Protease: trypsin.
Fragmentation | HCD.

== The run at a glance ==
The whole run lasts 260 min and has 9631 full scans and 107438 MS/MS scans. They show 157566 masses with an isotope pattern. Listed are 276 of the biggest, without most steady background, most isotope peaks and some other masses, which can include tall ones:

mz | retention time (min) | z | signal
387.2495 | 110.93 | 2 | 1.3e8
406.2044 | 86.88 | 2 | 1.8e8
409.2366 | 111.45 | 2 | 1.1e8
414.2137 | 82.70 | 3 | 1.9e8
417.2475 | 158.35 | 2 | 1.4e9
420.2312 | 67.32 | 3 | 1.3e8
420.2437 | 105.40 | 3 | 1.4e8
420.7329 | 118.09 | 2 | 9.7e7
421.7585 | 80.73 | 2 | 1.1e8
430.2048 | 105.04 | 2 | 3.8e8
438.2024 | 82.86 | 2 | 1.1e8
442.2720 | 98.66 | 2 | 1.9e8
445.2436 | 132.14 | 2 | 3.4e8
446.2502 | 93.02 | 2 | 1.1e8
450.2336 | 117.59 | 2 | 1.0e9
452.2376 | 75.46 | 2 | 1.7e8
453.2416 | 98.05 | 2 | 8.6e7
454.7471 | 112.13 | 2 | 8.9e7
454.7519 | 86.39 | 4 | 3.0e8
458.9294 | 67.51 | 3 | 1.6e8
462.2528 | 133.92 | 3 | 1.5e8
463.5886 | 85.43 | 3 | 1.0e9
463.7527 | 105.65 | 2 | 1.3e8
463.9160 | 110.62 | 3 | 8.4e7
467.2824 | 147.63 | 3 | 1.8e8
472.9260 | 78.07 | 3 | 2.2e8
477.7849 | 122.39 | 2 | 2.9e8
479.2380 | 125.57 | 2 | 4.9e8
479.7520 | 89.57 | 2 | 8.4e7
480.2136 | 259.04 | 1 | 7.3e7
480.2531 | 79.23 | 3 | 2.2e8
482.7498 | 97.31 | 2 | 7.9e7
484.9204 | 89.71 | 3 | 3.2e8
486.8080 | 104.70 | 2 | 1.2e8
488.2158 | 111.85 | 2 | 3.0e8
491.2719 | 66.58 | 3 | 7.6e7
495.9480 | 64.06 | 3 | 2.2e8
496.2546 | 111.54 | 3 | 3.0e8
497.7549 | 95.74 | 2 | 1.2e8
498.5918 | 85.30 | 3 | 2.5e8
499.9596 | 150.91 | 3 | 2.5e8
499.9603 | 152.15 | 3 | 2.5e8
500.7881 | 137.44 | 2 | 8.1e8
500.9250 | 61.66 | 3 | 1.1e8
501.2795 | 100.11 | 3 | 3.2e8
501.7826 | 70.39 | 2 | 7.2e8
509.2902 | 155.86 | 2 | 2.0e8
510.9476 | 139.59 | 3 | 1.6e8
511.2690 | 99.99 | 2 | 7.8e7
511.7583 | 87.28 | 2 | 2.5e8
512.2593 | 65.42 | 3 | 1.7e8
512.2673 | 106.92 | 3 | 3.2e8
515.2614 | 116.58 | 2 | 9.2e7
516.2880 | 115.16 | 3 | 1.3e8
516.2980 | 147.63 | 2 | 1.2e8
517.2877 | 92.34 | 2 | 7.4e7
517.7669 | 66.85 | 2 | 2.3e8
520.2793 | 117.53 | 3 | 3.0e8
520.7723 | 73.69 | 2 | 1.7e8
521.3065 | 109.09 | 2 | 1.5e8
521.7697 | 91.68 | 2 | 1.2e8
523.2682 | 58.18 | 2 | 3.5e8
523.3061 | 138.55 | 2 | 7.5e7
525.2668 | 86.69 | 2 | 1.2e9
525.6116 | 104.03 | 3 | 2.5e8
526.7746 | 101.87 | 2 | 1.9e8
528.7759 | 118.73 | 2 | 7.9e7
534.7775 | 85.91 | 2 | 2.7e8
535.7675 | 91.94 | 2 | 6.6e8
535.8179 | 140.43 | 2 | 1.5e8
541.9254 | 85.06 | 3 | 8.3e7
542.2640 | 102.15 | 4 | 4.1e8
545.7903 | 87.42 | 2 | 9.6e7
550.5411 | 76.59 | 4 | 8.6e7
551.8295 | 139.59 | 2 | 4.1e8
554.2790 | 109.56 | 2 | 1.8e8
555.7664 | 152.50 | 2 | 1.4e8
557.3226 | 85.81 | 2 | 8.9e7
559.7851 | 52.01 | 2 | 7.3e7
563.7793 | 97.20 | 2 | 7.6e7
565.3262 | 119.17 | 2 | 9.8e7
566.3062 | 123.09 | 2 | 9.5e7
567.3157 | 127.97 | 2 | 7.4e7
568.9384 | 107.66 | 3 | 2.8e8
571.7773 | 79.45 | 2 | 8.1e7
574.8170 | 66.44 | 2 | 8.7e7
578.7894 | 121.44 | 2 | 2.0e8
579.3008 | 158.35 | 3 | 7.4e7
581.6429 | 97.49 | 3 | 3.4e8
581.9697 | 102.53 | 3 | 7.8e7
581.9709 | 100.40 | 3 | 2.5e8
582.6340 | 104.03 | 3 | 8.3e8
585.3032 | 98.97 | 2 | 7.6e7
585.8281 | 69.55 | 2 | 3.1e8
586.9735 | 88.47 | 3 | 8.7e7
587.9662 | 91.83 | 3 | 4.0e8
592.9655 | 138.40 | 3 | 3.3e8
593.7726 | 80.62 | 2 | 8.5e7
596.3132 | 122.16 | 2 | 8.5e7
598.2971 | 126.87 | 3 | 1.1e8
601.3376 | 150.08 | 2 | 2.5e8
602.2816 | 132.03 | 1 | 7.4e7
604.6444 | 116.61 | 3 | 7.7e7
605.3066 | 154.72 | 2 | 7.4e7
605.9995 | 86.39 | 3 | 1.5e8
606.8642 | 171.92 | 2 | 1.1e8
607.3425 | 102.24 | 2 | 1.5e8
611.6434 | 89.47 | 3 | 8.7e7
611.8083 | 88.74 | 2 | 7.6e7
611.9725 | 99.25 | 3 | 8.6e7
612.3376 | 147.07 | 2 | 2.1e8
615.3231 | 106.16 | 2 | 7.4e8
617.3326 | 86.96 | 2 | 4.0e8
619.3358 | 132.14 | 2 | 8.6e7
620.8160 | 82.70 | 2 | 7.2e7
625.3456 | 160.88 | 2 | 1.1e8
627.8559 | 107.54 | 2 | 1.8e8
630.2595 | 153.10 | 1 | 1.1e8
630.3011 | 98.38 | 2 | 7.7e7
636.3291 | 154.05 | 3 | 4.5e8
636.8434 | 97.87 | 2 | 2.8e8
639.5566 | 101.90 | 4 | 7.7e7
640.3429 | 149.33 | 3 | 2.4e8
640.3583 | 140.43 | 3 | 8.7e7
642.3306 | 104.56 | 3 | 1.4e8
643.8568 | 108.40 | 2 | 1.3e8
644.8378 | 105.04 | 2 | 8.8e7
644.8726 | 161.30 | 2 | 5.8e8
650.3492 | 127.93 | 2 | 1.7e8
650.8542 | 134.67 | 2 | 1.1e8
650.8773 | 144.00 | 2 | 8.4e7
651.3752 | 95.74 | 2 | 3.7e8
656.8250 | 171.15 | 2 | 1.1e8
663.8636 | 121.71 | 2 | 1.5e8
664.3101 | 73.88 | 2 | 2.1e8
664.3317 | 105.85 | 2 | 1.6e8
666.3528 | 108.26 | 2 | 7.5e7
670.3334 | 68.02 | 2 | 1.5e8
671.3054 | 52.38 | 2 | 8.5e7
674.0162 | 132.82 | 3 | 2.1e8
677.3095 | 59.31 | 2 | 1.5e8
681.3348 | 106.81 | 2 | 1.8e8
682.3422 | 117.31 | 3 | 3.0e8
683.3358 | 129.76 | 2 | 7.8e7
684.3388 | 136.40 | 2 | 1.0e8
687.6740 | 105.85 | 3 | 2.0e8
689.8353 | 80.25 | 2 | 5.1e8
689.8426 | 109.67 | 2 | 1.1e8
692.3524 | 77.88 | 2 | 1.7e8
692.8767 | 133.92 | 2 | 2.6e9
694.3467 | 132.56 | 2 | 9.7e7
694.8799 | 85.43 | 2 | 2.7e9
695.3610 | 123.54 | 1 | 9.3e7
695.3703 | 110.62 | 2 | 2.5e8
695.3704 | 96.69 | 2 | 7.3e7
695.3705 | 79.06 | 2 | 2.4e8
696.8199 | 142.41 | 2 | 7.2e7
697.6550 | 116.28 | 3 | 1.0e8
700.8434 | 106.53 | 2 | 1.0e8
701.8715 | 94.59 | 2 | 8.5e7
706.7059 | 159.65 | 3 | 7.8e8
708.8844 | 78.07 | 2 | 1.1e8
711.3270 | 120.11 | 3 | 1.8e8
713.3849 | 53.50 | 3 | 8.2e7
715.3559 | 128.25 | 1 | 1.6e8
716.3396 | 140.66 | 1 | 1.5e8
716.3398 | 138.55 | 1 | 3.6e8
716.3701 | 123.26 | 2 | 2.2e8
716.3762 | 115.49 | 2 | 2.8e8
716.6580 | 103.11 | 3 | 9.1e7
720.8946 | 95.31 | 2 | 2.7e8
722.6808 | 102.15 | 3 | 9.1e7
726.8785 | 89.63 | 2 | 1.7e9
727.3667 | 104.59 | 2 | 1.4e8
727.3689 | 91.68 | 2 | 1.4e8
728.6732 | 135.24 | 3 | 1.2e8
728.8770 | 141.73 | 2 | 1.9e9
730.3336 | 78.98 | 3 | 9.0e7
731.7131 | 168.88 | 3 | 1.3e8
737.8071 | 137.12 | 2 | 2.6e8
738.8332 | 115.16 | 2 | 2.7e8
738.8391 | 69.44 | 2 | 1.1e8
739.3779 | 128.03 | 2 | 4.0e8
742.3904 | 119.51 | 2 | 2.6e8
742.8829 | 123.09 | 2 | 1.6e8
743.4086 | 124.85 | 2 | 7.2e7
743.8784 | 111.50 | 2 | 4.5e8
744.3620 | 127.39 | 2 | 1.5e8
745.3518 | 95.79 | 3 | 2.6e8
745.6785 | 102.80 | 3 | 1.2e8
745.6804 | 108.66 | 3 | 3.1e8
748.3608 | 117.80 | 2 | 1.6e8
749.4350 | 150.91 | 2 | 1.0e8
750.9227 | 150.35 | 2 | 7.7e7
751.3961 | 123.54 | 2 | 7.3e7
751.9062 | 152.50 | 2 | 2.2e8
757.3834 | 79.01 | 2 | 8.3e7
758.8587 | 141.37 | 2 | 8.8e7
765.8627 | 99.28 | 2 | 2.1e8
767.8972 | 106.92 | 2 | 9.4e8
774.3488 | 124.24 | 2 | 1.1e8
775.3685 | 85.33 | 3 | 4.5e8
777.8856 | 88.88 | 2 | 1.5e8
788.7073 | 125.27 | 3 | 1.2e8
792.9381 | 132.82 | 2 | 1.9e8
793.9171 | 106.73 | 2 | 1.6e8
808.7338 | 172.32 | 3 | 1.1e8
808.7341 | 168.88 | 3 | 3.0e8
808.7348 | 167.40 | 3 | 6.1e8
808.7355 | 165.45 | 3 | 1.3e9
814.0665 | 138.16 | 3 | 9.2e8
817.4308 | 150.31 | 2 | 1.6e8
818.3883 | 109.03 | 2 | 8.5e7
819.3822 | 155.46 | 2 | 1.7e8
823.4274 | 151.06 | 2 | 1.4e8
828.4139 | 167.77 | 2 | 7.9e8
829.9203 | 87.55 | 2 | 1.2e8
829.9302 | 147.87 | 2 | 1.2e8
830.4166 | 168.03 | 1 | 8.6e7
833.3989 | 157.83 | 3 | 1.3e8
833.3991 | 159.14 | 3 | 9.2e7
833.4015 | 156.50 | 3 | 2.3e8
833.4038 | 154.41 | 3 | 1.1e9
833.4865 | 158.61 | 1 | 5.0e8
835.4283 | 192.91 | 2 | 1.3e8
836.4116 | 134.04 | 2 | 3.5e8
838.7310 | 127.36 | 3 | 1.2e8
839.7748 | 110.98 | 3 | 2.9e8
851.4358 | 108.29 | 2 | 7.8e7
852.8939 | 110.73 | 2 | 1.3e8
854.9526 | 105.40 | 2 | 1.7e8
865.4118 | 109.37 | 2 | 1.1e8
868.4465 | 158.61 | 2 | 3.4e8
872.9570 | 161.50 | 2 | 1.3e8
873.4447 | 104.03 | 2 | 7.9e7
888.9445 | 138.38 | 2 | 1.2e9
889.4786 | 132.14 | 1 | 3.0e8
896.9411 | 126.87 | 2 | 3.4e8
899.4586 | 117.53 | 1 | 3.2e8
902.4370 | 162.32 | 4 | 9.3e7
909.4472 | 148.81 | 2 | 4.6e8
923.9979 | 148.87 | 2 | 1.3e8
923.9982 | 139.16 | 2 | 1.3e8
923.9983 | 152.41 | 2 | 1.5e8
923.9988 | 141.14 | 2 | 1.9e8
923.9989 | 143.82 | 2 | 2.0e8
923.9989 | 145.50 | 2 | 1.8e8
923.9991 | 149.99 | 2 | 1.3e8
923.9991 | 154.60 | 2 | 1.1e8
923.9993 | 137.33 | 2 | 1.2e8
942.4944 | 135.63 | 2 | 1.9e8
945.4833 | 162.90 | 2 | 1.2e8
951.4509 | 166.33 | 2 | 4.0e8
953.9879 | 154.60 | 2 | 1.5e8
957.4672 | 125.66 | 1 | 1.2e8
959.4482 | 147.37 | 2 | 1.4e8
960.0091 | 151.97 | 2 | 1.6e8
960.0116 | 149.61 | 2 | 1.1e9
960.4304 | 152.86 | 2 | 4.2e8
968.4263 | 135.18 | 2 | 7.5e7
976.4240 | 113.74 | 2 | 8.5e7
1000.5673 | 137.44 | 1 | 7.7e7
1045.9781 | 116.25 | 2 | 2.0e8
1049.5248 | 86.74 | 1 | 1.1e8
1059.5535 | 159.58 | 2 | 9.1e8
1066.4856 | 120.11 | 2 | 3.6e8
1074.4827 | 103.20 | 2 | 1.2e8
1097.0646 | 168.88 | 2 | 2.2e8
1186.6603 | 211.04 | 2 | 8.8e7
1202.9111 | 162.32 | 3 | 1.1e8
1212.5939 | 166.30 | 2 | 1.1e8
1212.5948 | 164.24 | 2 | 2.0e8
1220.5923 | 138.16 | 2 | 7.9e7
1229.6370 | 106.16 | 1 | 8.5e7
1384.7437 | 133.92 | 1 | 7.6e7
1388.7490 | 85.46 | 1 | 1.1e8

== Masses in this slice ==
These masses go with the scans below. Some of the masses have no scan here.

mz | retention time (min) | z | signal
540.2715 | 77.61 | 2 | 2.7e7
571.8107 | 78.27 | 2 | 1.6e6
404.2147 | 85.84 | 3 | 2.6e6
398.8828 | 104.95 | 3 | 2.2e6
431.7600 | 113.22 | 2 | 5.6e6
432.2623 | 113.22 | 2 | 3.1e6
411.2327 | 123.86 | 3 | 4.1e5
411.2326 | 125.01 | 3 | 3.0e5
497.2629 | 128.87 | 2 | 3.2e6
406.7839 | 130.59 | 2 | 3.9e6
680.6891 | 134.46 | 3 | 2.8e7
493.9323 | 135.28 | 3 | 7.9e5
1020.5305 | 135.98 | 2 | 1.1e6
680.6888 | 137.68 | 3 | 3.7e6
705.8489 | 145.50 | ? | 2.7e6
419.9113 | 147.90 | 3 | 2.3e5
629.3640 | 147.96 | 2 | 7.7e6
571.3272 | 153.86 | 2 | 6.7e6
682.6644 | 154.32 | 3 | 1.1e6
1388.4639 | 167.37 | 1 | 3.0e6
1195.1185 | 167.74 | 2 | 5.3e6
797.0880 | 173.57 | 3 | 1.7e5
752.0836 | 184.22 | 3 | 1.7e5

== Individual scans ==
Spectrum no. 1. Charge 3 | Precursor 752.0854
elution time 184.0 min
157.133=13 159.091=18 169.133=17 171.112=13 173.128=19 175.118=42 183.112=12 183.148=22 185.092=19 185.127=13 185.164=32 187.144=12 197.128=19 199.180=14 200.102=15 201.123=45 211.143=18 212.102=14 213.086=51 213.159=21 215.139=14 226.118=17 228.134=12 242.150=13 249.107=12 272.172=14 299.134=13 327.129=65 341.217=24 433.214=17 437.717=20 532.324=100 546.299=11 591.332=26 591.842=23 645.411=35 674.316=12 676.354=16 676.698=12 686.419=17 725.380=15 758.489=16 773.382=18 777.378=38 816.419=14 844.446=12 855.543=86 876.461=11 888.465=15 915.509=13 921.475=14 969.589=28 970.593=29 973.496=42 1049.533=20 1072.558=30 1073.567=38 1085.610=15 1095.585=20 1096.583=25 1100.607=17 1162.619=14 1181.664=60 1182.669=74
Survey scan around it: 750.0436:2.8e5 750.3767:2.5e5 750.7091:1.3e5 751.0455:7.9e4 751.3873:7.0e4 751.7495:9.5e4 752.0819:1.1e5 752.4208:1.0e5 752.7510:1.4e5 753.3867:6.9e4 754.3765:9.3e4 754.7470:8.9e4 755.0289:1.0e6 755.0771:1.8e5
Matched peaks: 532.324 y4, 855.543 y7, 1182.669 y10 isotope, 327.129 internal PDN, 1181.664 y10, 201.123 b2, 175.118 y1, 973.496 b9, 1073.567 b10 isotope, 777.378 b7, 645.411 y5, 1072.558 b10, 970.593 y8 isotope, 969.589 y8, 591.332 y10++, 437.717 b8++, 173.128 a2, 758.489 y6, 183.112 b2-H2O
Candidates, best first:
1) VTFKDGEPVVPDNPIIPFIR selected as M+1, high

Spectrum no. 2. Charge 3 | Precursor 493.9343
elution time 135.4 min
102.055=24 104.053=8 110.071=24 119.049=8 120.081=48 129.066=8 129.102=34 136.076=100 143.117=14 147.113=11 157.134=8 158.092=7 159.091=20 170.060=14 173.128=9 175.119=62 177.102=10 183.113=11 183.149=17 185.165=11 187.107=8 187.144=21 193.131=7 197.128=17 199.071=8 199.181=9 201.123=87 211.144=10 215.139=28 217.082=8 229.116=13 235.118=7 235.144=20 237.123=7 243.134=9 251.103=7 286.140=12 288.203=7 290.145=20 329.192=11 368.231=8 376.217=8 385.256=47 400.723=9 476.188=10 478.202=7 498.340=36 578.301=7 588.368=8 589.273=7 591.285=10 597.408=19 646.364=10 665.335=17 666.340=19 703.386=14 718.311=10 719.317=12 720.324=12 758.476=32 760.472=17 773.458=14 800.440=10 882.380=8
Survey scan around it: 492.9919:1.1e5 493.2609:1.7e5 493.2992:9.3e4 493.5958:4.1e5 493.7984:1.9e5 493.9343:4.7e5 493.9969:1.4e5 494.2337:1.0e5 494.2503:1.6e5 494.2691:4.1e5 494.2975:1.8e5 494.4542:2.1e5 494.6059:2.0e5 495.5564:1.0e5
Matched peaks: 136.076 immonium Y, 175.119 y1, 385.256 y3, 498.340 y4, 102.055 immonium E, 110.071 immonium H, 597.408 y5, 760.472 y6, 720.324 b6, 591.285 b5, 368.231 y3-NH3, 288.203 y2, 478.202 b4, 235.118 b2, 193.131 y3++, 158.092 y1-NH3
Candidates, best first:
1) PHENLEYVLPIR, high

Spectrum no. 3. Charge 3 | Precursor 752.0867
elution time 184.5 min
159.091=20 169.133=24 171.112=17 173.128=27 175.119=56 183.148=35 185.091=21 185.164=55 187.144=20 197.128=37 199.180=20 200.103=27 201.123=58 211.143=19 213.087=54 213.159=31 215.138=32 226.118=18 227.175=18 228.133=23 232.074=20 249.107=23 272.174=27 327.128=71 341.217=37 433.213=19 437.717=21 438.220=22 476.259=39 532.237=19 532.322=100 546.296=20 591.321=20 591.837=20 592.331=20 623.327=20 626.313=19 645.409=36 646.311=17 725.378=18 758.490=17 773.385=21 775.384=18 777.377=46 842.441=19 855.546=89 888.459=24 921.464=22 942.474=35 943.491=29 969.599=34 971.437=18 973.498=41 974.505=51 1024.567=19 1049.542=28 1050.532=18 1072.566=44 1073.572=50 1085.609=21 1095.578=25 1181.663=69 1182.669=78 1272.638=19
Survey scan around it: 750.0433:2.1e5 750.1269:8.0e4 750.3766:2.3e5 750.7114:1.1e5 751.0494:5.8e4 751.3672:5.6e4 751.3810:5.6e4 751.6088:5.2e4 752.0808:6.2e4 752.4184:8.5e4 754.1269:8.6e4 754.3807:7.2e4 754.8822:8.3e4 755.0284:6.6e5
Matched peaks: 532.322 y4, 855.546 y7, 1182.669 y10 isotope, 327.128 internal PDN, 1181.663 y10, 201.123 b2, 175.119 y1, 974.505 b18-H2O++, 1073.572 b10 isotope, 777.377 b7, 1072.566 b10, 973.498 b9, 645.409 y5, 969.599 y8, 173.128 a2, 438.220 b8++ isotope, 437.717 b8++, 591.321 b5, 758.490 y6
Candidates, best first:
1) VTFKDGEPVVPDNPIIPFIR selected as M+1, high

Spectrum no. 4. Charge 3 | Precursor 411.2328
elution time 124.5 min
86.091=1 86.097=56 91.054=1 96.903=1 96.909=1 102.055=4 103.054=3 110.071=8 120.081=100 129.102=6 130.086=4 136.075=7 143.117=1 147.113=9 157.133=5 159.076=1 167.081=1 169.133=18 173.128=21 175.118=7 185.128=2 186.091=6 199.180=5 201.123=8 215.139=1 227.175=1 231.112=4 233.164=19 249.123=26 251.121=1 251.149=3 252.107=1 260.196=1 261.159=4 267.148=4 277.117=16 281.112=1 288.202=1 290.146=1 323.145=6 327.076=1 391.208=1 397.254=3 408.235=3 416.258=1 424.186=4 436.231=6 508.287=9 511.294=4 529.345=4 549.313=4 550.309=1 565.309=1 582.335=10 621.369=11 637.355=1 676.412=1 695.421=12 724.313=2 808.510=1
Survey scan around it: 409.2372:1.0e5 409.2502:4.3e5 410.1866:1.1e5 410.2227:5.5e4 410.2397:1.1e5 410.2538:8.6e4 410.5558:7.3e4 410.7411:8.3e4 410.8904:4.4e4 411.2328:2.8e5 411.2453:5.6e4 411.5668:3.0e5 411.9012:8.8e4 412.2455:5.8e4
Matched peaks: 120.081 immonium F, 86.097 immonium L/I, 249.123 a2, 233.164 internal FI-CO, 277.117 b2, 695.421 y6, 582.335 y5, 147.113 y1, 110.071 immonium H, 436.231 internal IANH, 323.145 internal ANH, 129.102 y1-H2O, 157.133 internal IA-CO, 199.180 internal II-CO, 261.159 internal FI, 424.186 b3, 130.086 y1-NH3, 511.294 y4, 102.055 immonium E, 397.254 y3, 251.149 internal HI, 185.128 internal IA, 260.196 y2, 227.175 internal II, 252.107 internal NH, 565.309 y5-NH3, 808.510 y7
Candidates, best first:
1) FEFIIANHIK, high

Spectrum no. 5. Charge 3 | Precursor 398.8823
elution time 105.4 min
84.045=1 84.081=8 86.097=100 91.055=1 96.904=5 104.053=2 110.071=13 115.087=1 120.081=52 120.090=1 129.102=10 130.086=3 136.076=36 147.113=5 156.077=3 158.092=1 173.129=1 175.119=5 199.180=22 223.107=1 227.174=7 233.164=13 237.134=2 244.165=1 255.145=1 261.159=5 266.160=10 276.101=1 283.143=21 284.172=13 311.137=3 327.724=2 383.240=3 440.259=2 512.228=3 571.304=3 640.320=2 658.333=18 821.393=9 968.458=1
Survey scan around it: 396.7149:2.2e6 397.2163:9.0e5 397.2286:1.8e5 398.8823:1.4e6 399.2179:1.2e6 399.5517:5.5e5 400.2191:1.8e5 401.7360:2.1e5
Matched peaks: 86.097 immonium L/I, 120.081 immonium F, 136.076 immonium Y, 199.180 a2, 283.143 internal FY-CO, 658.333 y6, 233.164 internal LF-CO, 110.071 immonium H, 284.172 y2, 129.102 y1-H2O, 266.160 y2-H2O, 821.393 y7, 84.081 immonium K-NH3, 227.174 b2, 147.113 y1, 261.159 internal LF, 383.240 y3, 571.304 y5, 130.086 y1-NH3, 311.137 internal FY, 640.320 y6-H2O, 104.053 immonium M, 237.134 internal VH, 968.458 y8, 276.101 internal SGM
Candidates, best first:
1) ILFYSGMVHK, high

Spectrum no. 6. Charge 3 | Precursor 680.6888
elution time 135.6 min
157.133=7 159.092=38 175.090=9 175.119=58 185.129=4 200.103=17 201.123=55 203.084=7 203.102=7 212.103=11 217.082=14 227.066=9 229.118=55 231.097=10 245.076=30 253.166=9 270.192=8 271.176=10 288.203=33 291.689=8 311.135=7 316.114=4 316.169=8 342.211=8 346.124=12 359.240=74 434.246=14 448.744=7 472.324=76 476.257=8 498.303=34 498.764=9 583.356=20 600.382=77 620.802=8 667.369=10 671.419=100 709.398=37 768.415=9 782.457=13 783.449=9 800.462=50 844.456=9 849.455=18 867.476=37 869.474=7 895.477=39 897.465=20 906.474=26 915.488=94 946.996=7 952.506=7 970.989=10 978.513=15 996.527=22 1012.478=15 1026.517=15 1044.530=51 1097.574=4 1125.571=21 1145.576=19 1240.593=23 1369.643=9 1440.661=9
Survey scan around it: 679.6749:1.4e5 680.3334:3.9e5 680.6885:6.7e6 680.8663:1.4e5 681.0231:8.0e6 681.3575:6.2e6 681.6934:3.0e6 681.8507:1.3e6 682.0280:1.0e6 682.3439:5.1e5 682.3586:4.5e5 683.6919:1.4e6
Matched peaks: -
Candidates, best first: no confident match

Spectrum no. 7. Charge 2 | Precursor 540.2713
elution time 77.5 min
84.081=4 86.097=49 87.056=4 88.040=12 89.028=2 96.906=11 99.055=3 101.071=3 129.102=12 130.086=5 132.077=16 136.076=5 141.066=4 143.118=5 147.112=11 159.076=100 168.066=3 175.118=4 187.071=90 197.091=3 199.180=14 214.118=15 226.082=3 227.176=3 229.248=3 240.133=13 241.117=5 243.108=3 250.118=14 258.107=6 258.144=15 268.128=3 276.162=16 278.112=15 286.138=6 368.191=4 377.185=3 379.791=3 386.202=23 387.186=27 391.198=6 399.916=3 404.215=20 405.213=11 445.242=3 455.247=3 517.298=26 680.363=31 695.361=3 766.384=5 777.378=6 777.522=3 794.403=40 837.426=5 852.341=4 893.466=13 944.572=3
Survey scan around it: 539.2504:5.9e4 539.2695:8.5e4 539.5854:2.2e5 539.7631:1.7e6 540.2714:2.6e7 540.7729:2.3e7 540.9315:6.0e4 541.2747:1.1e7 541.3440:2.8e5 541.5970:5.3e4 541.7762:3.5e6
Matched peaks: 159.076 a2, 187.071 b2, 86.097 immonium L/I, 794.403 y6, 680.363 y5, 387.186 y3-NH3, 517.298 y4, 386.202 y3-H2O, 404.215 y3, 278.112 internal NY, 214.118 internal VN, 258.144 a3, 250.118 internal NY-CO, 893.466 y7, 88.040 a1, 129.102 y1-H2O, 147.112 y1, 405.213 internal YIQ, 286.138 b3, 777.378 y6-NH3, 258.107 internal QE, 391.198 internal NYI, 136.076 immonium Y, 130.086 y1-NH3, 84.081 immonium K-NH3, 87.056 immonium N, 268.128 b3-H2O, 101.071 immonium Q
Candidates, best first:
1) DAVNYIQEK, high

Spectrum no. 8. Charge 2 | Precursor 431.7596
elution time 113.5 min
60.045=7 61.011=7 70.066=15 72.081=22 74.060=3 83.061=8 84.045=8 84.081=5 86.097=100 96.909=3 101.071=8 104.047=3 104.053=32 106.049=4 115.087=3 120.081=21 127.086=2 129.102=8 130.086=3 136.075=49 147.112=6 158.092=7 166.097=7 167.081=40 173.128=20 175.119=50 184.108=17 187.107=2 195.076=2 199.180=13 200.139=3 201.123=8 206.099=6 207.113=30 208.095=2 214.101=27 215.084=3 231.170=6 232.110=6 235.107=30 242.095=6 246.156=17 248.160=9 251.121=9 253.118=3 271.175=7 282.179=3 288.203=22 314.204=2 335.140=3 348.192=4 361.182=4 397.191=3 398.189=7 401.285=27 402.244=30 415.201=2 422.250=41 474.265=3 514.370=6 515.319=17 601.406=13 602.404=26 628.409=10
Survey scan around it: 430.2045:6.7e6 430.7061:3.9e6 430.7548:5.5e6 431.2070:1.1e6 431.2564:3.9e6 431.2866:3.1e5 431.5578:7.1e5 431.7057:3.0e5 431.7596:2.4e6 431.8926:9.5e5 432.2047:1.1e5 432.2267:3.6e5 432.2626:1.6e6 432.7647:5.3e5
Matched peaks: 86.097 immonium L/I, 175.119 y1, 136.075 immonium Y, 402.244 y4, 207.113 a2, 235.107 b2, 288.203 y2, 628.409 y6, 158.092 y1-NH3, 271.175 y2-NH3, 348.192 b3
Candidates, best first:
1) YALIGGLR, fairly high

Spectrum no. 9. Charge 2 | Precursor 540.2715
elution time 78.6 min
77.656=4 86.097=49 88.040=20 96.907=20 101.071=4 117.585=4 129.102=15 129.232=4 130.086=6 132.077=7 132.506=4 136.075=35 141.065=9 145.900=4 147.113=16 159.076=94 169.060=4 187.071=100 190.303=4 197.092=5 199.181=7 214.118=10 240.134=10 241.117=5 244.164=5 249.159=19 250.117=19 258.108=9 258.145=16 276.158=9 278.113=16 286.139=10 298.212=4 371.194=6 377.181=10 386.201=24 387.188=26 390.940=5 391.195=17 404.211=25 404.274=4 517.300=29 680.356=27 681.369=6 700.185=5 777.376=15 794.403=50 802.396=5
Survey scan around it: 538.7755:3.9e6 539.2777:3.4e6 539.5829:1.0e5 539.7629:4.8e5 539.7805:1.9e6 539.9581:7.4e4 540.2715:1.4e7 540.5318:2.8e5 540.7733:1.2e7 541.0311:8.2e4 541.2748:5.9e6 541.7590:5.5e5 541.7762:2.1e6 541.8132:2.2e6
Same precursor as scan 7. Shared peaks include that scan's b2, b3, y1, y3, y4, y5 and y6.
Matched peaks: 187.071 b2, 159.076 a2, 794.403 y6, 86.097 immonium L/I, 136.075 immonium Y, 517.300 y4, 680.356 y5, 387.188 y3-NH3, 404.211 y3, 386.201 y3-H2O, 88.040 a1, 250.117 internal NY-CO, 391.195 internal NYI, 278.113 internal NY, 258.145 a3, 147.113 y1, 777.376 y6-NH3, 129.102 y1-H2O, 214.118 internal VN, 286.139 b3, 377.181 internal VNY, 276.158 y2, 258.108 internal QE, 130.086 y1-NH3, 371.194 internal IQE, 101.071 immonium Q, 169.060 b2-H2O
Candidates, best first:
1) DAVNYIQEK, high

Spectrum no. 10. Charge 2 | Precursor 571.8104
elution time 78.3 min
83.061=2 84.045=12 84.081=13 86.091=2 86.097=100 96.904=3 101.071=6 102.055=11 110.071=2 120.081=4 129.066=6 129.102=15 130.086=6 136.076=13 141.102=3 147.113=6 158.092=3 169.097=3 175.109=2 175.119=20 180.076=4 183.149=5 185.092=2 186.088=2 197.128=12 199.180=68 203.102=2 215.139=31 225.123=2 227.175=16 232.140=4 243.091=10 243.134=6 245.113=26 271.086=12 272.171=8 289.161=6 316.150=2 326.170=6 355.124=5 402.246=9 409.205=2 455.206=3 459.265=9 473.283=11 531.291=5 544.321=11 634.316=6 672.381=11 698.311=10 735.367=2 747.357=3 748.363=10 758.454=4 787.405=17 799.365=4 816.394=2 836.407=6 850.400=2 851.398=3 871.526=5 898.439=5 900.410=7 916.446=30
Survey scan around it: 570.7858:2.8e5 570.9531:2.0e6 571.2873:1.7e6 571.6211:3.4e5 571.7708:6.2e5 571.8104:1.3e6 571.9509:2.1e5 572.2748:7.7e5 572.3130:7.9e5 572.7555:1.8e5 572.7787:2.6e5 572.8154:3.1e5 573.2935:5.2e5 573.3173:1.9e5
Matched peaks: 86.097 immonium L/I, 199.180 a2, 215.139 internal IE-CO, 916.446 y8, 175.119 y1, 787.405 y7, 227.175 b2, 84.045 immonium E-H2O, 672.381 y6, 102.055 immonium E, 544.321 y5, 473.283 y4, 402.246 y3, 243.134 internal IE, 289.161 y2, 101.071 immonium Q, 898.439 y8-H2O, 158.092 y1-NH3, 225.123 internal IE-H2O
Candidates, best first:
1) LIEDQAALNR, high

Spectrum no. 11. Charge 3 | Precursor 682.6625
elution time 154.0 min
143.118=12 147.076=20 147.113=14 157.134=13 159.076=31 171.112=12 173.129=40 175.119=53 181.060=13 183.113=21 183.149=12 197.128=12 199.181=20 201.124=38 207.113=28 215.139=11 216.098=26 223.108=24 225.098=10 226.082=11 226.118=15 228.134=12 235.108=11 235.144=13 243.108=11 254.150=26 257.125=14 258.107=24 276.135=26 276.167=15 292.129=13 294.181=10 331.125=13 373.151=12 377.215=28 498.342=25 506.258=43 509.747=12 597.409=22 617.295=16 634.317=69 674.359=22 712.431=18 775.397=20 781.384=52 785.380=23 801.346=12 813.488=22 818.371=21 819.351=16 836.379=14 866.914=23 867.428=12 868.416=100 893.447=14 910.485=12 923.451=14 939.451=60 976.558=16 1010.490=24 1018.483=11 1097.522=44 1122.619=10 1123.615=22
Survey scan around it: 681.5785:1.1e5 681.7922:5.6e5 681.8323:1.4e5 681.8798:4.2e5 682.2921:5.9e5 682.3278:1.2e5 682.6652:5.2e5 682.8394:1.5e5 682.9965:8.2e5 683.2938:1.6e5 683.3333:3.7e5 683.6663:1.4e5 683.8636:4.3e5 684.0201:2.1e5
Matched peaks: 868.416 y7, 634.317 y5, 939.451 y8, 175.119 y1, 781.384 y6, 1097.522 y10, 506.258 y4, 173.129 internal SL-CO, 201.124 internal SL, 159.076 b2, 377.215 y3, 207.113 internal SF-CO, 216.098 internal NT, 276.135 internal FQ, 254.150 b3-H2O, 1010.490 y9, 258.107 internal QE, 818.371 b8-H2O, 183.113 internal SL-H2O, 617.295 y5-NH3, 819.351 b8-NH3, 276.167 y2, 836.379 b8, 331.125 internal NTD, 228.134 internal LN, 235.108 internal SF, 1018.483 b10-H2O
Candidates, best first:
1) ASLNTDSFISAASFQETTR, high

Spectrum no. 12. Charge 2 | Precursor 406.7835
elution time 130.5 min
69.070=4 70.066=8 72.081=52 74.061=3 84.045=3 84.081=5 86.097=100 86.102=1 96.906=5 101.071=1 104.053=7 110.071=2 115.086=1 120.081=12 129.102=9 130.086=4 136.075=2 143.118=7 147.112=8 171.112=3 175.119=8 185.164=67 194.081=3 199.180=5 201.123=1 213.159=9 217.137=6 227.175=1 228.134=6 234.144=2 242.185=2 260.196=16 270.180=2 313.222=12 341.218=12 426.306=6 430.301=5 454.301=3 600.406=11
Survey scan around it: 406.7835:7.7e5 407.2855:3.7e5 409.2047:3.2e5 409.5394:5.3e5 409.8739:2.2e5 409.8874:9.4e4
Matched peaks: 86.097 immonium L/I, 185.164 a2, 72.081 immonium V, 260.196 y2, 341.218 internal IGIG, 600.406 y6, 213.159 b2, 129.102 y1-H2O, 147.112 y1, 143.118 internal IG-CO, 228.134 internal GIG, 430.301 y4, 199.180 internal IL-CO, 84.081 immonium K-NH3, 130.086 y1-NH3, 171.112 internal IG, 270.180 b3, 242.185 a3, 227.175 internal IL
Candidates, best first:
1) VIGIGILK, fairly high

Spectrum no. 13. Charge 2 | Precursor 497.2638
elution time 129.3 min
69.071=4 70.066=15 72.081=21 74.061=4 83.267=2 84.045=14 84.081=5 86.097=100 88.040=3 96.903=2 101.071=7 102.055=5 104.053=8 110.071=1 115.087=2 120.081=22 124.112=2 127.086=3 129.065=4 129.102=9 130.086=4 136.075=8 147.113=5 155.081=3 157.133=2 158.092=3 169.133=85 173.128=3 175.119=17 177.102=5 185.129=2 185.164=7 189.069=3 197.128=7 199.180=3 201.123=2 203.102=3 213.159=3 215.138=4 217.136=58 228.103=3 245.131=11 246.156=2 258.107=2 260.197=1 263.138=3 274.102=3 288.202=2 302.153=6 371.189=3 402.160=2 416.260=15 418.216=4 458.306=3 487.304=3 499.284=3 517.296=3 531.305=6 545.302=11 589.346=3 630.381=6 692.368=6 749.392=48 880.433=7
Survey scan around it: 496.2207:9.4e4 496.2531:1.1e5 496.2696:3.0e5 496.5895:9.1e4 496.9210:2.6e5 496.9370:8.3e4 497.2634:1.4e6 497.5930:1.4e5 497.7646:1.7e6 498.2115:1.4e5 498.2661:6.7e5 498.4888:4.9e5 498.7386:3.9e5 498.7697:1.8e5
Matched peaks: 86.097 immonium L/I, 217.136 a2, 749.392 y7, 120.081 immonium F, 175.119 y1, 416.260 y4, 84.045 immonium E-H2O, 545.302 y5, 245.131 b2, 104.053 immonium M, 880.433 y8, 692.368 y6, 302.153 b3, 102.055 immonium E, 371.189 internal EGLA, 158.092 y1-NH3, 189.069 internal MG, 185.129 internal LA, 246.156 y2, 157.133 internal LA-CO
Candidates, best first:
1) LMGFEGLAR, high

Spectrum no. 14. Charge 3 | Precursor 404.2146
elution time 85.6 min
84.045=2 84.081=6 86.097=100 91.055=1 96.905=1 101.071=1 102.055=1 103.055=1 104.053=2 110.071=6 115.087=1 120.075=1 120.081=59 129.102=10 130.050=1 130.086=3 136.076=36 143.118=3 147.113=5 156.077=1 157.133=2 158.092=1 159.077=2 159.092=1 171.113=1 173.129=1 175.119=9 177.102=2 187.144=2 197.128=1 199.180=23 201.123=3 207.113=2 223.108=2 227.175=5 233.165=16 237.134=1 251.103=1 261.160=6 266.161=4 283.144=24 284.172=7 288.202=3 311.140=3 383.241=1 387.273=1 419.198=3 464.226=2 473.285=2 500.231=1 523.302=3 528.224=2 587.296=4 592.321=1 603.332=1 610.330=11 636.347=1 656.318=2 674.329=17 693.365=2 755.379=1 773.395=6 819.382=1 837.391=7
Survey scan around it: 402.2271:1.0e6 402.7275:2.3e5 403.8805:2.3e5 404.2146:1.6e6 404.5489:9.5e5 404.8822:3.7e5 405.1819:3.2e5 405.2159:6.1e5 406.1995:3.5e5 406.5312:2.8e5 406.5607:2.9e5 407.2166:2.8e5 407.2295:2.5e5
Compared with scan 5, this peptide measures about 16.00 Da heavier. Shared peaks include scan 5's b2, y1, y2 and y3. Moved by the same mass: that scan's y5 to 587.296, y6 to 674.329, y7 to 837.391.
Matched peaks: 86.097 immonium L/I, 120.081 immonium F, 136.076 immonium Y, 283.144 internal FY-CO, 199.180 a2, 674.329 y6, 233.165 internal LF-CO, 610.330 y6-CH4SO, 129.102 y1-H2O, 837.391 y7, 284.172 y2, 773.395 y7-CH4SO, 110.071 immonium H, 84.081 immonium K-NH3, 261.160 internal LF, 147.113 y1, 227.175 b2, 587.296 y5, 266.161 y2-H2O, 130.086 y1-NH3, 311.140 internal FY, 523.302 y5-CH4SO, 419.198 y7++, 223.108 internal YS-CO, 104.053 immonium M, 656.318 y6-H2O, 383.241 y3, 237.134 internal VH, 819.382 y7-H2O, 251.103 internal YS
Candidates, best first:
1) ILFYSGM[Oxidation]VHK, high

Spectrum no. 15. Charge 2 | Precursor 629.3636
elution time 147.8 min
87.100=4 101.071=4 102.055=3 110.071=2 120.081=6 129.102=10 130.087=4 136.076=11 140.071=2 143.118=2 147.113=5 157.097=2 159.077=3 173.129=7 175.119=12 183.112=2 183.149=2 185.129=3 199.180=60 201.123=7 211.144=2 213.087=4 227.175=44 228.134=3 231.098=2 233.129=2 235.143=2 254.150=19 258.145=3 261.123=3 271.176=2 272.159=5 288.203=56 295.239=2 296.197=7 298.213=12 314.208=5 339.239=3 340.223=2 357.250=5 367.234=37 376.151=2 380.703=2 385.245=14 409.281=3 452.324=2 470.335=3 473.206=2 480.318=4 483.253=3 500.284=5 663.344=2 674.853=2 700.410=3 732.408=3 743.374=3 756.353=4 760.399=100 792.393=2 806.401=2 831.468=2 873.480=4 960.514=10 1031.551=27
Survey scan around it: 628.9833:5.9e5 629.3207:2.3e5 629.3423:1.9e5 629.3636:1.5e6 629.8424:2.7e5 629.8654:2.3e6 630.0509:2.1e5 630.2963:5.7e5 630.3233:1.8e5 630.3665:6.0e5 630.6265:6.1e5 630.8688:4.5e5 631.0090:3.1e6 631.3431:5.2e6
Matched peaks: 760.399 y6, 199.180 a2, 288.203 y2, 227.175 b2, 367.234 b4-H2O, 1031.551 y9, 254.150 internal IAS-H2O, 385.245 b4, 175.119 y1, 298.213 b3, 136.076 immonium Y, 960.514 y8, 173.129 internal SI-CO, 201.123 internal SI, 500.284 y4, 272.159 internal IAS, 357.250 a4, 873.480 y7, 480.318 b5-H2O, 213.087 internal PD, 185.129 internal IA, 743.374 y6-NH3, 483.253 y4-NH3, 261.123 internal PY, 159.077 internal AS, 233.129 internal PY-CO, 380.703 y6++, 211.144 internal IP, 376.151 internal YPD, 663.344 y5, 271.176 y2-NH3, 183.149 internal IP-CO, 183.112 internal SI-H2O, 473.206 internal PYPD
Candidates, best first:
1) IIASIPYPDIR, high

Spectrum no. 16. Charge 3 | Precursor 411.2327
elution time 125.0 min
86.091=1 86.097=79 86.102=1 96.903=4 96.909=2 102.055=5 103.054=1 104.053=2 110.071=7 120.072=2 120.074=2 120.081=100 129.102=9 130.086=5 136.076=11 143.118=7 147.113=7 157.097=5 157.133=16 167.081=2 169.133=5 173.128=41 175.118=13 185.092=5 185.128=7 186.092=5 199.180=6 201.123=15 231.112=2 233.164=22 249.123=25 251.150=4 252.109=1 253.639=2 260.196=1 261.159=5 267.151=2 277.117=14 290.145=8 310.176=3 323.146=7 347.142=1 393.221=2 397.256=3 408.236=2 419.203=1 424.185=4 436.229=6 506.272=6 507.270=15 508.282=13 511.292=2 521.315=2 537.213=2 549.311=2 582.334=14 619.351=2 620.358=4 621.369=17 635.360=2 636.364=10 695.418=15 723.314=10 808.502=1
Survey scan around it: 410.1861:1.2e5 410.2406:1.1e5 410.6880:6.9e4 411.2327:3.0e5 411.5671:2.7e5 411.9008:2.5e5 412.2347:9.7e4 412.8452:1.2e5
The same precursor as scan 4. Recurring here: scan 4's b3, y1, y2, y3, y4, y5, y6 and y7.
Matched peaks: 120.081 immonium F, 86.097 immonium L/I, 249.123 a2, 233.164 internal FI-CO, 157.133 internal IA-CO, 695.418 y6, 277.117 b2, 582.334 y5, 129.102 y1-H2O, 323.146 internal ANH, 110.071 immonium H, 147.113 y1, 185.128 internal IA, 436.229 internal IANH, 102.055 immonium E, 130.086 y1-NH3, 261.159 internal FI, 424.185 b3, 251.150 internal HI, 397.256 y3, 511.292 y4, 252.109 internal NH, 808.502 y7, 260.196 y2
Candidates, best first:
1) FEFIIANHIK, high

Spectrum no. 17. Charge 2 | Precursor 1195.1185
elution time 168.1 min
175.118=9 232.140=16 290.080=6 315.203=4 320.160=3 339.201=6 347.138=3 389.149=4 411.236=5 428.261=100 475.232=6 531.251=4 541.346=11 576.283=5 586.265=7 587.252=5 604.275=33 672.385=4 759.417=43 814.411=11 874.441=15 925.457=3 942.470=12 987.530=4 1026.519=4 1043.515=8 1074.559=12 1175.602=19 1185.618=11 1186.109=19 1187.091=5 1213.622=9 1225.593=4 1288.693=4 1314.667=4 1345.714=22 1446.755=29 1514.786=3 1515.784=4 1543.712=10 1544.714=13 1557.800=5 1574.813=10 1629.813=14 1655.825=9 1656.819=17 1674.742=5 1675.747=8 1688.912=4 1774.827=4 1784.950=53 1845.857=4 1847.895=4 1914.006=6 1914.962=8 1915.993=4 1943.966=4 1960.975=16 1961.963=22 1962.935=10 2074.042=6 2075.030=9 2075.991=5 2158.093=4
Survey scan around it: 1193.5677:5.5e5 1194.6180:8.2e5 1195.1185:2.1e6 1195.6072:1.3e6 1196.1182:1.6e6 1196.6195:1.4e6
Matched peaks: 604.275 b5, 232.140 y2, 942.470 b8, 814.411 b7, 1213.622 b11, 175.118 y1, 1043.515 b9, 586.265 b5-H2O, 475.232 b4, 576.283 a5, 587.252 b5-NH3, 315.203 b3, 1314.667 b12
Candidates, best first:
1) KSVC[Carbamidomethyl]EPLQTGITAIDAM[Oxidation]IPIGR selected as M+3, fairly high

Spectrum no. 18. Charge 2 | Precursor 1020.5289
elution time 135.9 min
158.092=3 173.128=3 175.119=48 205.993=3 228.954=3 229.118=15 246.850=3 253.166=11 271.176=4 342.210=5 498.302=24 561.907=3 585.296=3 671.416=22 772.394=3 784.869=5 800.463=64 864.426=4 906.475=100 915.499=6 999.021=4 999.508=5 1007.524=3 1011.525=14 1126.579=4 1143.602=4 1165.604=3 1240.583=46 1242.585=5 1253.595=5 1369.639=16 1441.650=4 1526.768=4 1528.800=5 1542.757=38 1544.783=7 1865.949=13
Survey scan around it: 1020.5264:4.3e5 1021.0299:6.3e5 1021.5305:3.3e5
Matched peaks: -
Candidates, best first: unidentified

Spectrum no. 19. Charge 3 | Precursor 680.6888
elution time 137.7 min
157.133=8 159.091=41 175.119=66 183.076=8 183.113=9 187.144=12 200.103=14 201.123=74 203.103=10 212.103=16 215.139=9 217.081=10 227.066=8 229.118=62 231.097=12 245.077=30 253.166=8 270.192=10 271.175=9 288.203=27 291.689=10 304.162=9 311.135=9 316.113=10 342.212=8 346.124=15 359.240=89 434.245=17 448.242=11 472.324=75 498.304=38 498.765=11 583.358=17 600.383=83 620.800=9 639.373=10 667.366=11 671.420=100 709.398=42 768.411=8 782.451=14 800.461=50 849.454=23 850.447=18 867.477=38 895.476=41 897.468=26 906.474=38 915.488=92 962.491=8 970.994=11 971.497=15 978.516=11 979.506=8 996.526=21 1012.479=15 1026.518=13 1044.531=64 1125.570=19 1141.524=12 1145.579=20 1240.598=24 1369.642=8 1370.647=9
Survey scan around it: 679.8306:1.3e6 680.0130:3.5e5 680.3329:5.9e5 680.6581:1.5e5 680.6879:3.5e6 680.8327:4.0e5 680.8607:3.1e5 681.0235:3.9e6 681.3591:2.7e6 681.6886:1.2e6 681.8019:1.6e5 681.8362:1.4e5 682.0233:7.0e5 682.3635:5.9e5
Matched peaks: -
Candidates, best first: none found

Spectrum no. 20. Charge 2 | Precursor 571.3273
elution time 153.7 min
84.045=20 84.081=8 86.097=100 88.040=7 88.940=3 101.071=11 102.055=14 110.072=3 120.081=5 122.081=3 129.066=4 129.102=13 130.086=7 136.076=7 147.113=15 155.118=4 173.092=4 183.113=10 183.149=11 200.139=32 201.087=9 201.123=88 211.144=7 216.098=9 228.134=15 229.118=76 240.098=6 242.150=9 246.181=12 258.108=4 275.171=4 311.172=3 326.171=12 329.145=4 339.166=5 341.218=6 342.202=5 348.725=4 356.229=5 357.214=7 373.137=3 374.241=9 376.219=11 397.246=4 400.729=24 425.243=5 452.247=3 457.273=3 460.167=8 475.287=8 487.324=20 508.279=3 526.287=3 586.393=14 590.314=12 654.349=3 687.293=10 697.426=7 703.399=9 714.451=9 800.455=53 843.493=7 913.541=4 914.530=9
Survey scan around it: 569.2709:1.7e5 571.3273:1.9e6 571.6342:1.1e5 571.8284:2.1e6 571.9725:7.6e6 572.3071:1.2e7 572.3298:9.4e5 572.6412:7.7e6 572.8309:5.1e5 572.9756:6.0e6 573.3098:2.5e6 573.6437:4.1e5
Matched peaks: 86.097 immonium L/I, 201.123 a2, 229.118 b2, 800.455 y7, 400.729 y7++, 84.045 immonium Q-NH3, 147.113 y1, 129.102 y1-H2O, 590.314 y5, 326.171 internal PLD, 183.149 internal LP-CO, 101.071 immonium Q, 376.219 y3, 703.399 y6, 84.081 immonium K-NH3, 475.287 y4, 88.040 a1, 130.086 y1-NH3, 211.144 internal LP, 425.243 internal PLDV, 342.202 b3, 275.171 y2, 913.541 y8, 526.287 internal PLDVT, 457.273 y8++, 654.349 internal PLDVTQ
Candidates, best first:
1) DLLPLDVTQK, high

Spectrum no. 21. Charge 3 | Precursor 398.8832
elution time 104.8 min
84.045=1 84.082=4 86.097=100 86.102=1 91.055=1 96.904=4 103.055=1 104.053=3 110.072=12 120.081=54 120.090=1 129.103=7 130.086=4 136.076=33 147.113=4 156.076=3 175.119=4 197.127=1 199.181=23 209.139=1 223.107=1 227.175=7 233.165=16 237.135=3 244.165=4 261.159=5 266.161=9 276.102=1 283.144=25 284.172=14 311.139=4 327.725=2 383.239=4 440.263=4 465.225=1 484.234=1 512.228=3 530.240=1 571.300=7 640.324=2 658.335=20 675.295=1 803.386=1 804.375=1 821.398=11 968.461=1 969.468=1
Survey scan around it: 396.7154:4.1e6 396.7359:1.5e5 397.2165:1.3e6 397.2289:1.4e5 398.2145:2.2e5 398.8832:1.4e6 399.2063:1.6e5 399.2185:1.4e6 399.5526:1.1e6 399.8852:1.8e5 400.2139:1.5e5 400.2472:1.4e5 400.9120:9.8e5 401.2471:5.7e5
The same precursor as scan 5. Shared peaks include scan 5's b2, y1, y2, y3, y5, y6, y7 and y8.
Matched peaks: 86.097 immonium L/I, 120.081 immonium F, 136.076 immonium Y, 283.144 internal FY-CO, 199.181 a2, 658.335 y6, 233.165 internal LF-CO, 284.172 y2, 110.072 immonium H, 821.398 y7, 266.161 y2-H2O, 129.103 y1-H2O, 227.175 b2, 571.300 y5, 261.159 internal LF, 130.086 y1-NH3, 383.239 y3, 311.139 internal FY, 84.082 immonium K-NH3, 147.113 y1, 237.135 internal VH, 104.053 immonium M, 640.324 y6-H2O, 803.386 y7-H2O, 276.102 internal SGM, 209.139 internal VH-CO, 804.375 y7-NH3, 968.461 y8
Candidates, best first:
1) ILFYSGMVHK, high

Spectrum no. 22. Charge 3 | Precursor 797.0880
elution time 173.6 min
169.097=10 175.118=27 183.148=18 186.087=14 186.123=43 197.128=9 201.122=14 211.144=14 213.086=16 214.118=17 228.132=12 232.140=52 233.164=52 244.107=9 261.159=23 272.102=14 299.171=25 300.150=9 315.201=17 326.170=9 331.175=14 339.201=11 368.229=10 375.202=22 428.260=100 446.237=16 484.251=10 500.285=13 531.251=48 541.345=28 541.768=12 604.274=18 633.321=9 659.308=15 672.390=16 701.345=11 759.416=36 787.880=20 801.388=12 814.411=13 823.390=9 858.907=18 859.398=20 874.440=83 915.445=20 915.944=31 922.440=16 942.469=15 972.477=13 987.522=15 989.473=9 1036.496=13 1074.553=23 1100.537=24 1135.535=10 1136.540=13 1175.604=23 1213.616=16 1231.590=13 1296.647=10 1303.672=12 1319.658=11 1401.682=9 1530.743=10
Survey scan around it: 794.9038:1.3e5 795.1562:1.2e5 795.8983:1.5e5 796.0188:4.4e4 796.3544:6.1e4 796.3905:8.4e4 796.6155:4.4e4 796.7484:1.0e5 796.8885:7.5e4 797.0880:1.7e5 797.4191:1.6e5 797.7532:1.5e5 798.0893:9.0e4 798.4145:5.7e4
Matched peaks: 232.140 y2, 175.118 y1, 1100.537 b10, 604.274 b5, 315.201 b3, 1213.616 b11, 942.469 b8, 814.411 b7, 541.768 b10-H2O++, 1296.647 b12-H2O
Candidates, best first:
1) KSVC[Carbamidomethyl]EPLQTGITAIDAM[Oxidation]IPIGR selected as M+3, medium

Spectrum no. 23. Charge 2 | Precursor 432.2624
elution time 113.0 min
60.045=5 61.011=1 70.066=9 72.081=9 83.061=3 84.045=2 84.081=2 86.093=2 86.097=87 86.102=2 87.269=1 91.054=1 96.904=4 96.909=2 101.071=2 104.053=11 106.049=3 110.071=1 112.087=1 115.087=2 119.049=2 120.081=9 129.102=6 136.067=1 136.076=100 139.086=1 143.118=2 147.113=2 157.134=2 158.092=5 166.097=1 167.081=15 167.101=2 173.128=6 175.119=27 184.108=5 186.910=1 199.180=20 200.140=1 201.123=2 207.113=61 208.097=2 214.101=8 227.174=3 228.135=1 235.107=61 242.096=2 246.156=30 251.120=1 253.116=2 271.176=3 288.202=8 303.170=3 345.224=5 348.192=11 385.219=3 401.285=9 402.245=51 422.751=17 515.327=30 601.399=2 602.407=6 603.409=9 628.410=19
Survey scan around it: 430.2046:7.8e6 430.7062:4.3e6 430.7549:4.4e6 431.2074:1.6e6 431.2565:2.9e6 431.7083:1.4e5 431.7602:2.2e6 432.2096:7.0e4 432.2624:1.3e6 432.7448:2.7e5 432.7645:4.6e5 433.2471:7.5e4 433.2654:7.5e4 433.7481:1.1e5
Matched peaks: 136.076 immonium Y, 86.097 immonium L/I, 235.107 b2, 207.113 a2, 402.245 y4, 515.327 y5, 175.119 y1, 199.180 internal LI-CO, 628.410 y6, 422.751 precursor-H2O++, 348.192 b3, 288.202 y2, 345.224 y3, 158.092 y1-NH3, 227.174 internal LI, 271.176 y2-NH3, 385.219 y4-NH3, 112.087 immonium R-NH3, 228.135 internal IGG
Candidates, best first:
1) YALIGGLR selected as M+1, high

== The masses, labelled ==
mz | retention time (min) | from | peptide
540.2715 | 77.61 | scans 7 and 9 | DAVNYIQEK
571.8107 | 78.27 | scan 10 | LIEDQAALNR
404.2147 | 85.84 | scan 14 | ILFYSGM[Oxidation]VHK
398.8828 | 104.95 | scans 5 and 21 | ILFYSGMVHK
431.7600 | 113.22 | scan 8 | YALIGGLR
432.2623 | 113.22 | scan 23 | YALIGGLR selected as M+1
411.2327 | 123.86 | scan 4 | FEFIIANHIK
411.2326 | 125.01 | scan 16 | FEFIIANHIK
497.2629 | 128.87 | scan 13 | LMGFEGLAR
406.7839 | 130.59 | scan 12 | VIGIGILK
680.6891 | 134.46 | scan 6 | unlabelled
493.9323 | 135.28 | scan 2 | PHENLEYVLPIR
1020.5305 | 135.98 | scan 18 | unlabelled
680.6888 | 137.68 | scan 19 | unlabelled
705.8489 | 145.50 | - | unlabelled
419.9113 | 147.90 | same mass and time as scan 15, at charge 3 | IIASIPYPDIR
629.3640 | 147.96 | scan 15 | IIASIPYPDIR
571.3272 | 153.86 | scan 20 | DLLPLDVTQK
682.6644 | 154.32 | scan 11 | ASLNTDSFISAASFQETTR
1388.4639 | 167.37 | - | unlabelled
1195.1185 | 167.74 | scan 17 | KSVC[Carbamidomethyl]EPLQTGITAIDAM[Oxidation]IPIGR selected as M+3
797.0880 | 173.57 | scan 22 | KSVC[Carbamidomethyl]EPLQTGITAIDAM[Oxidation]IPIGR selected as M+3 (uncertain)
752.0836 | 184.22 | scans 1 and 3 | VTFKDGEPVVPDNPIIPFIR selected as M+1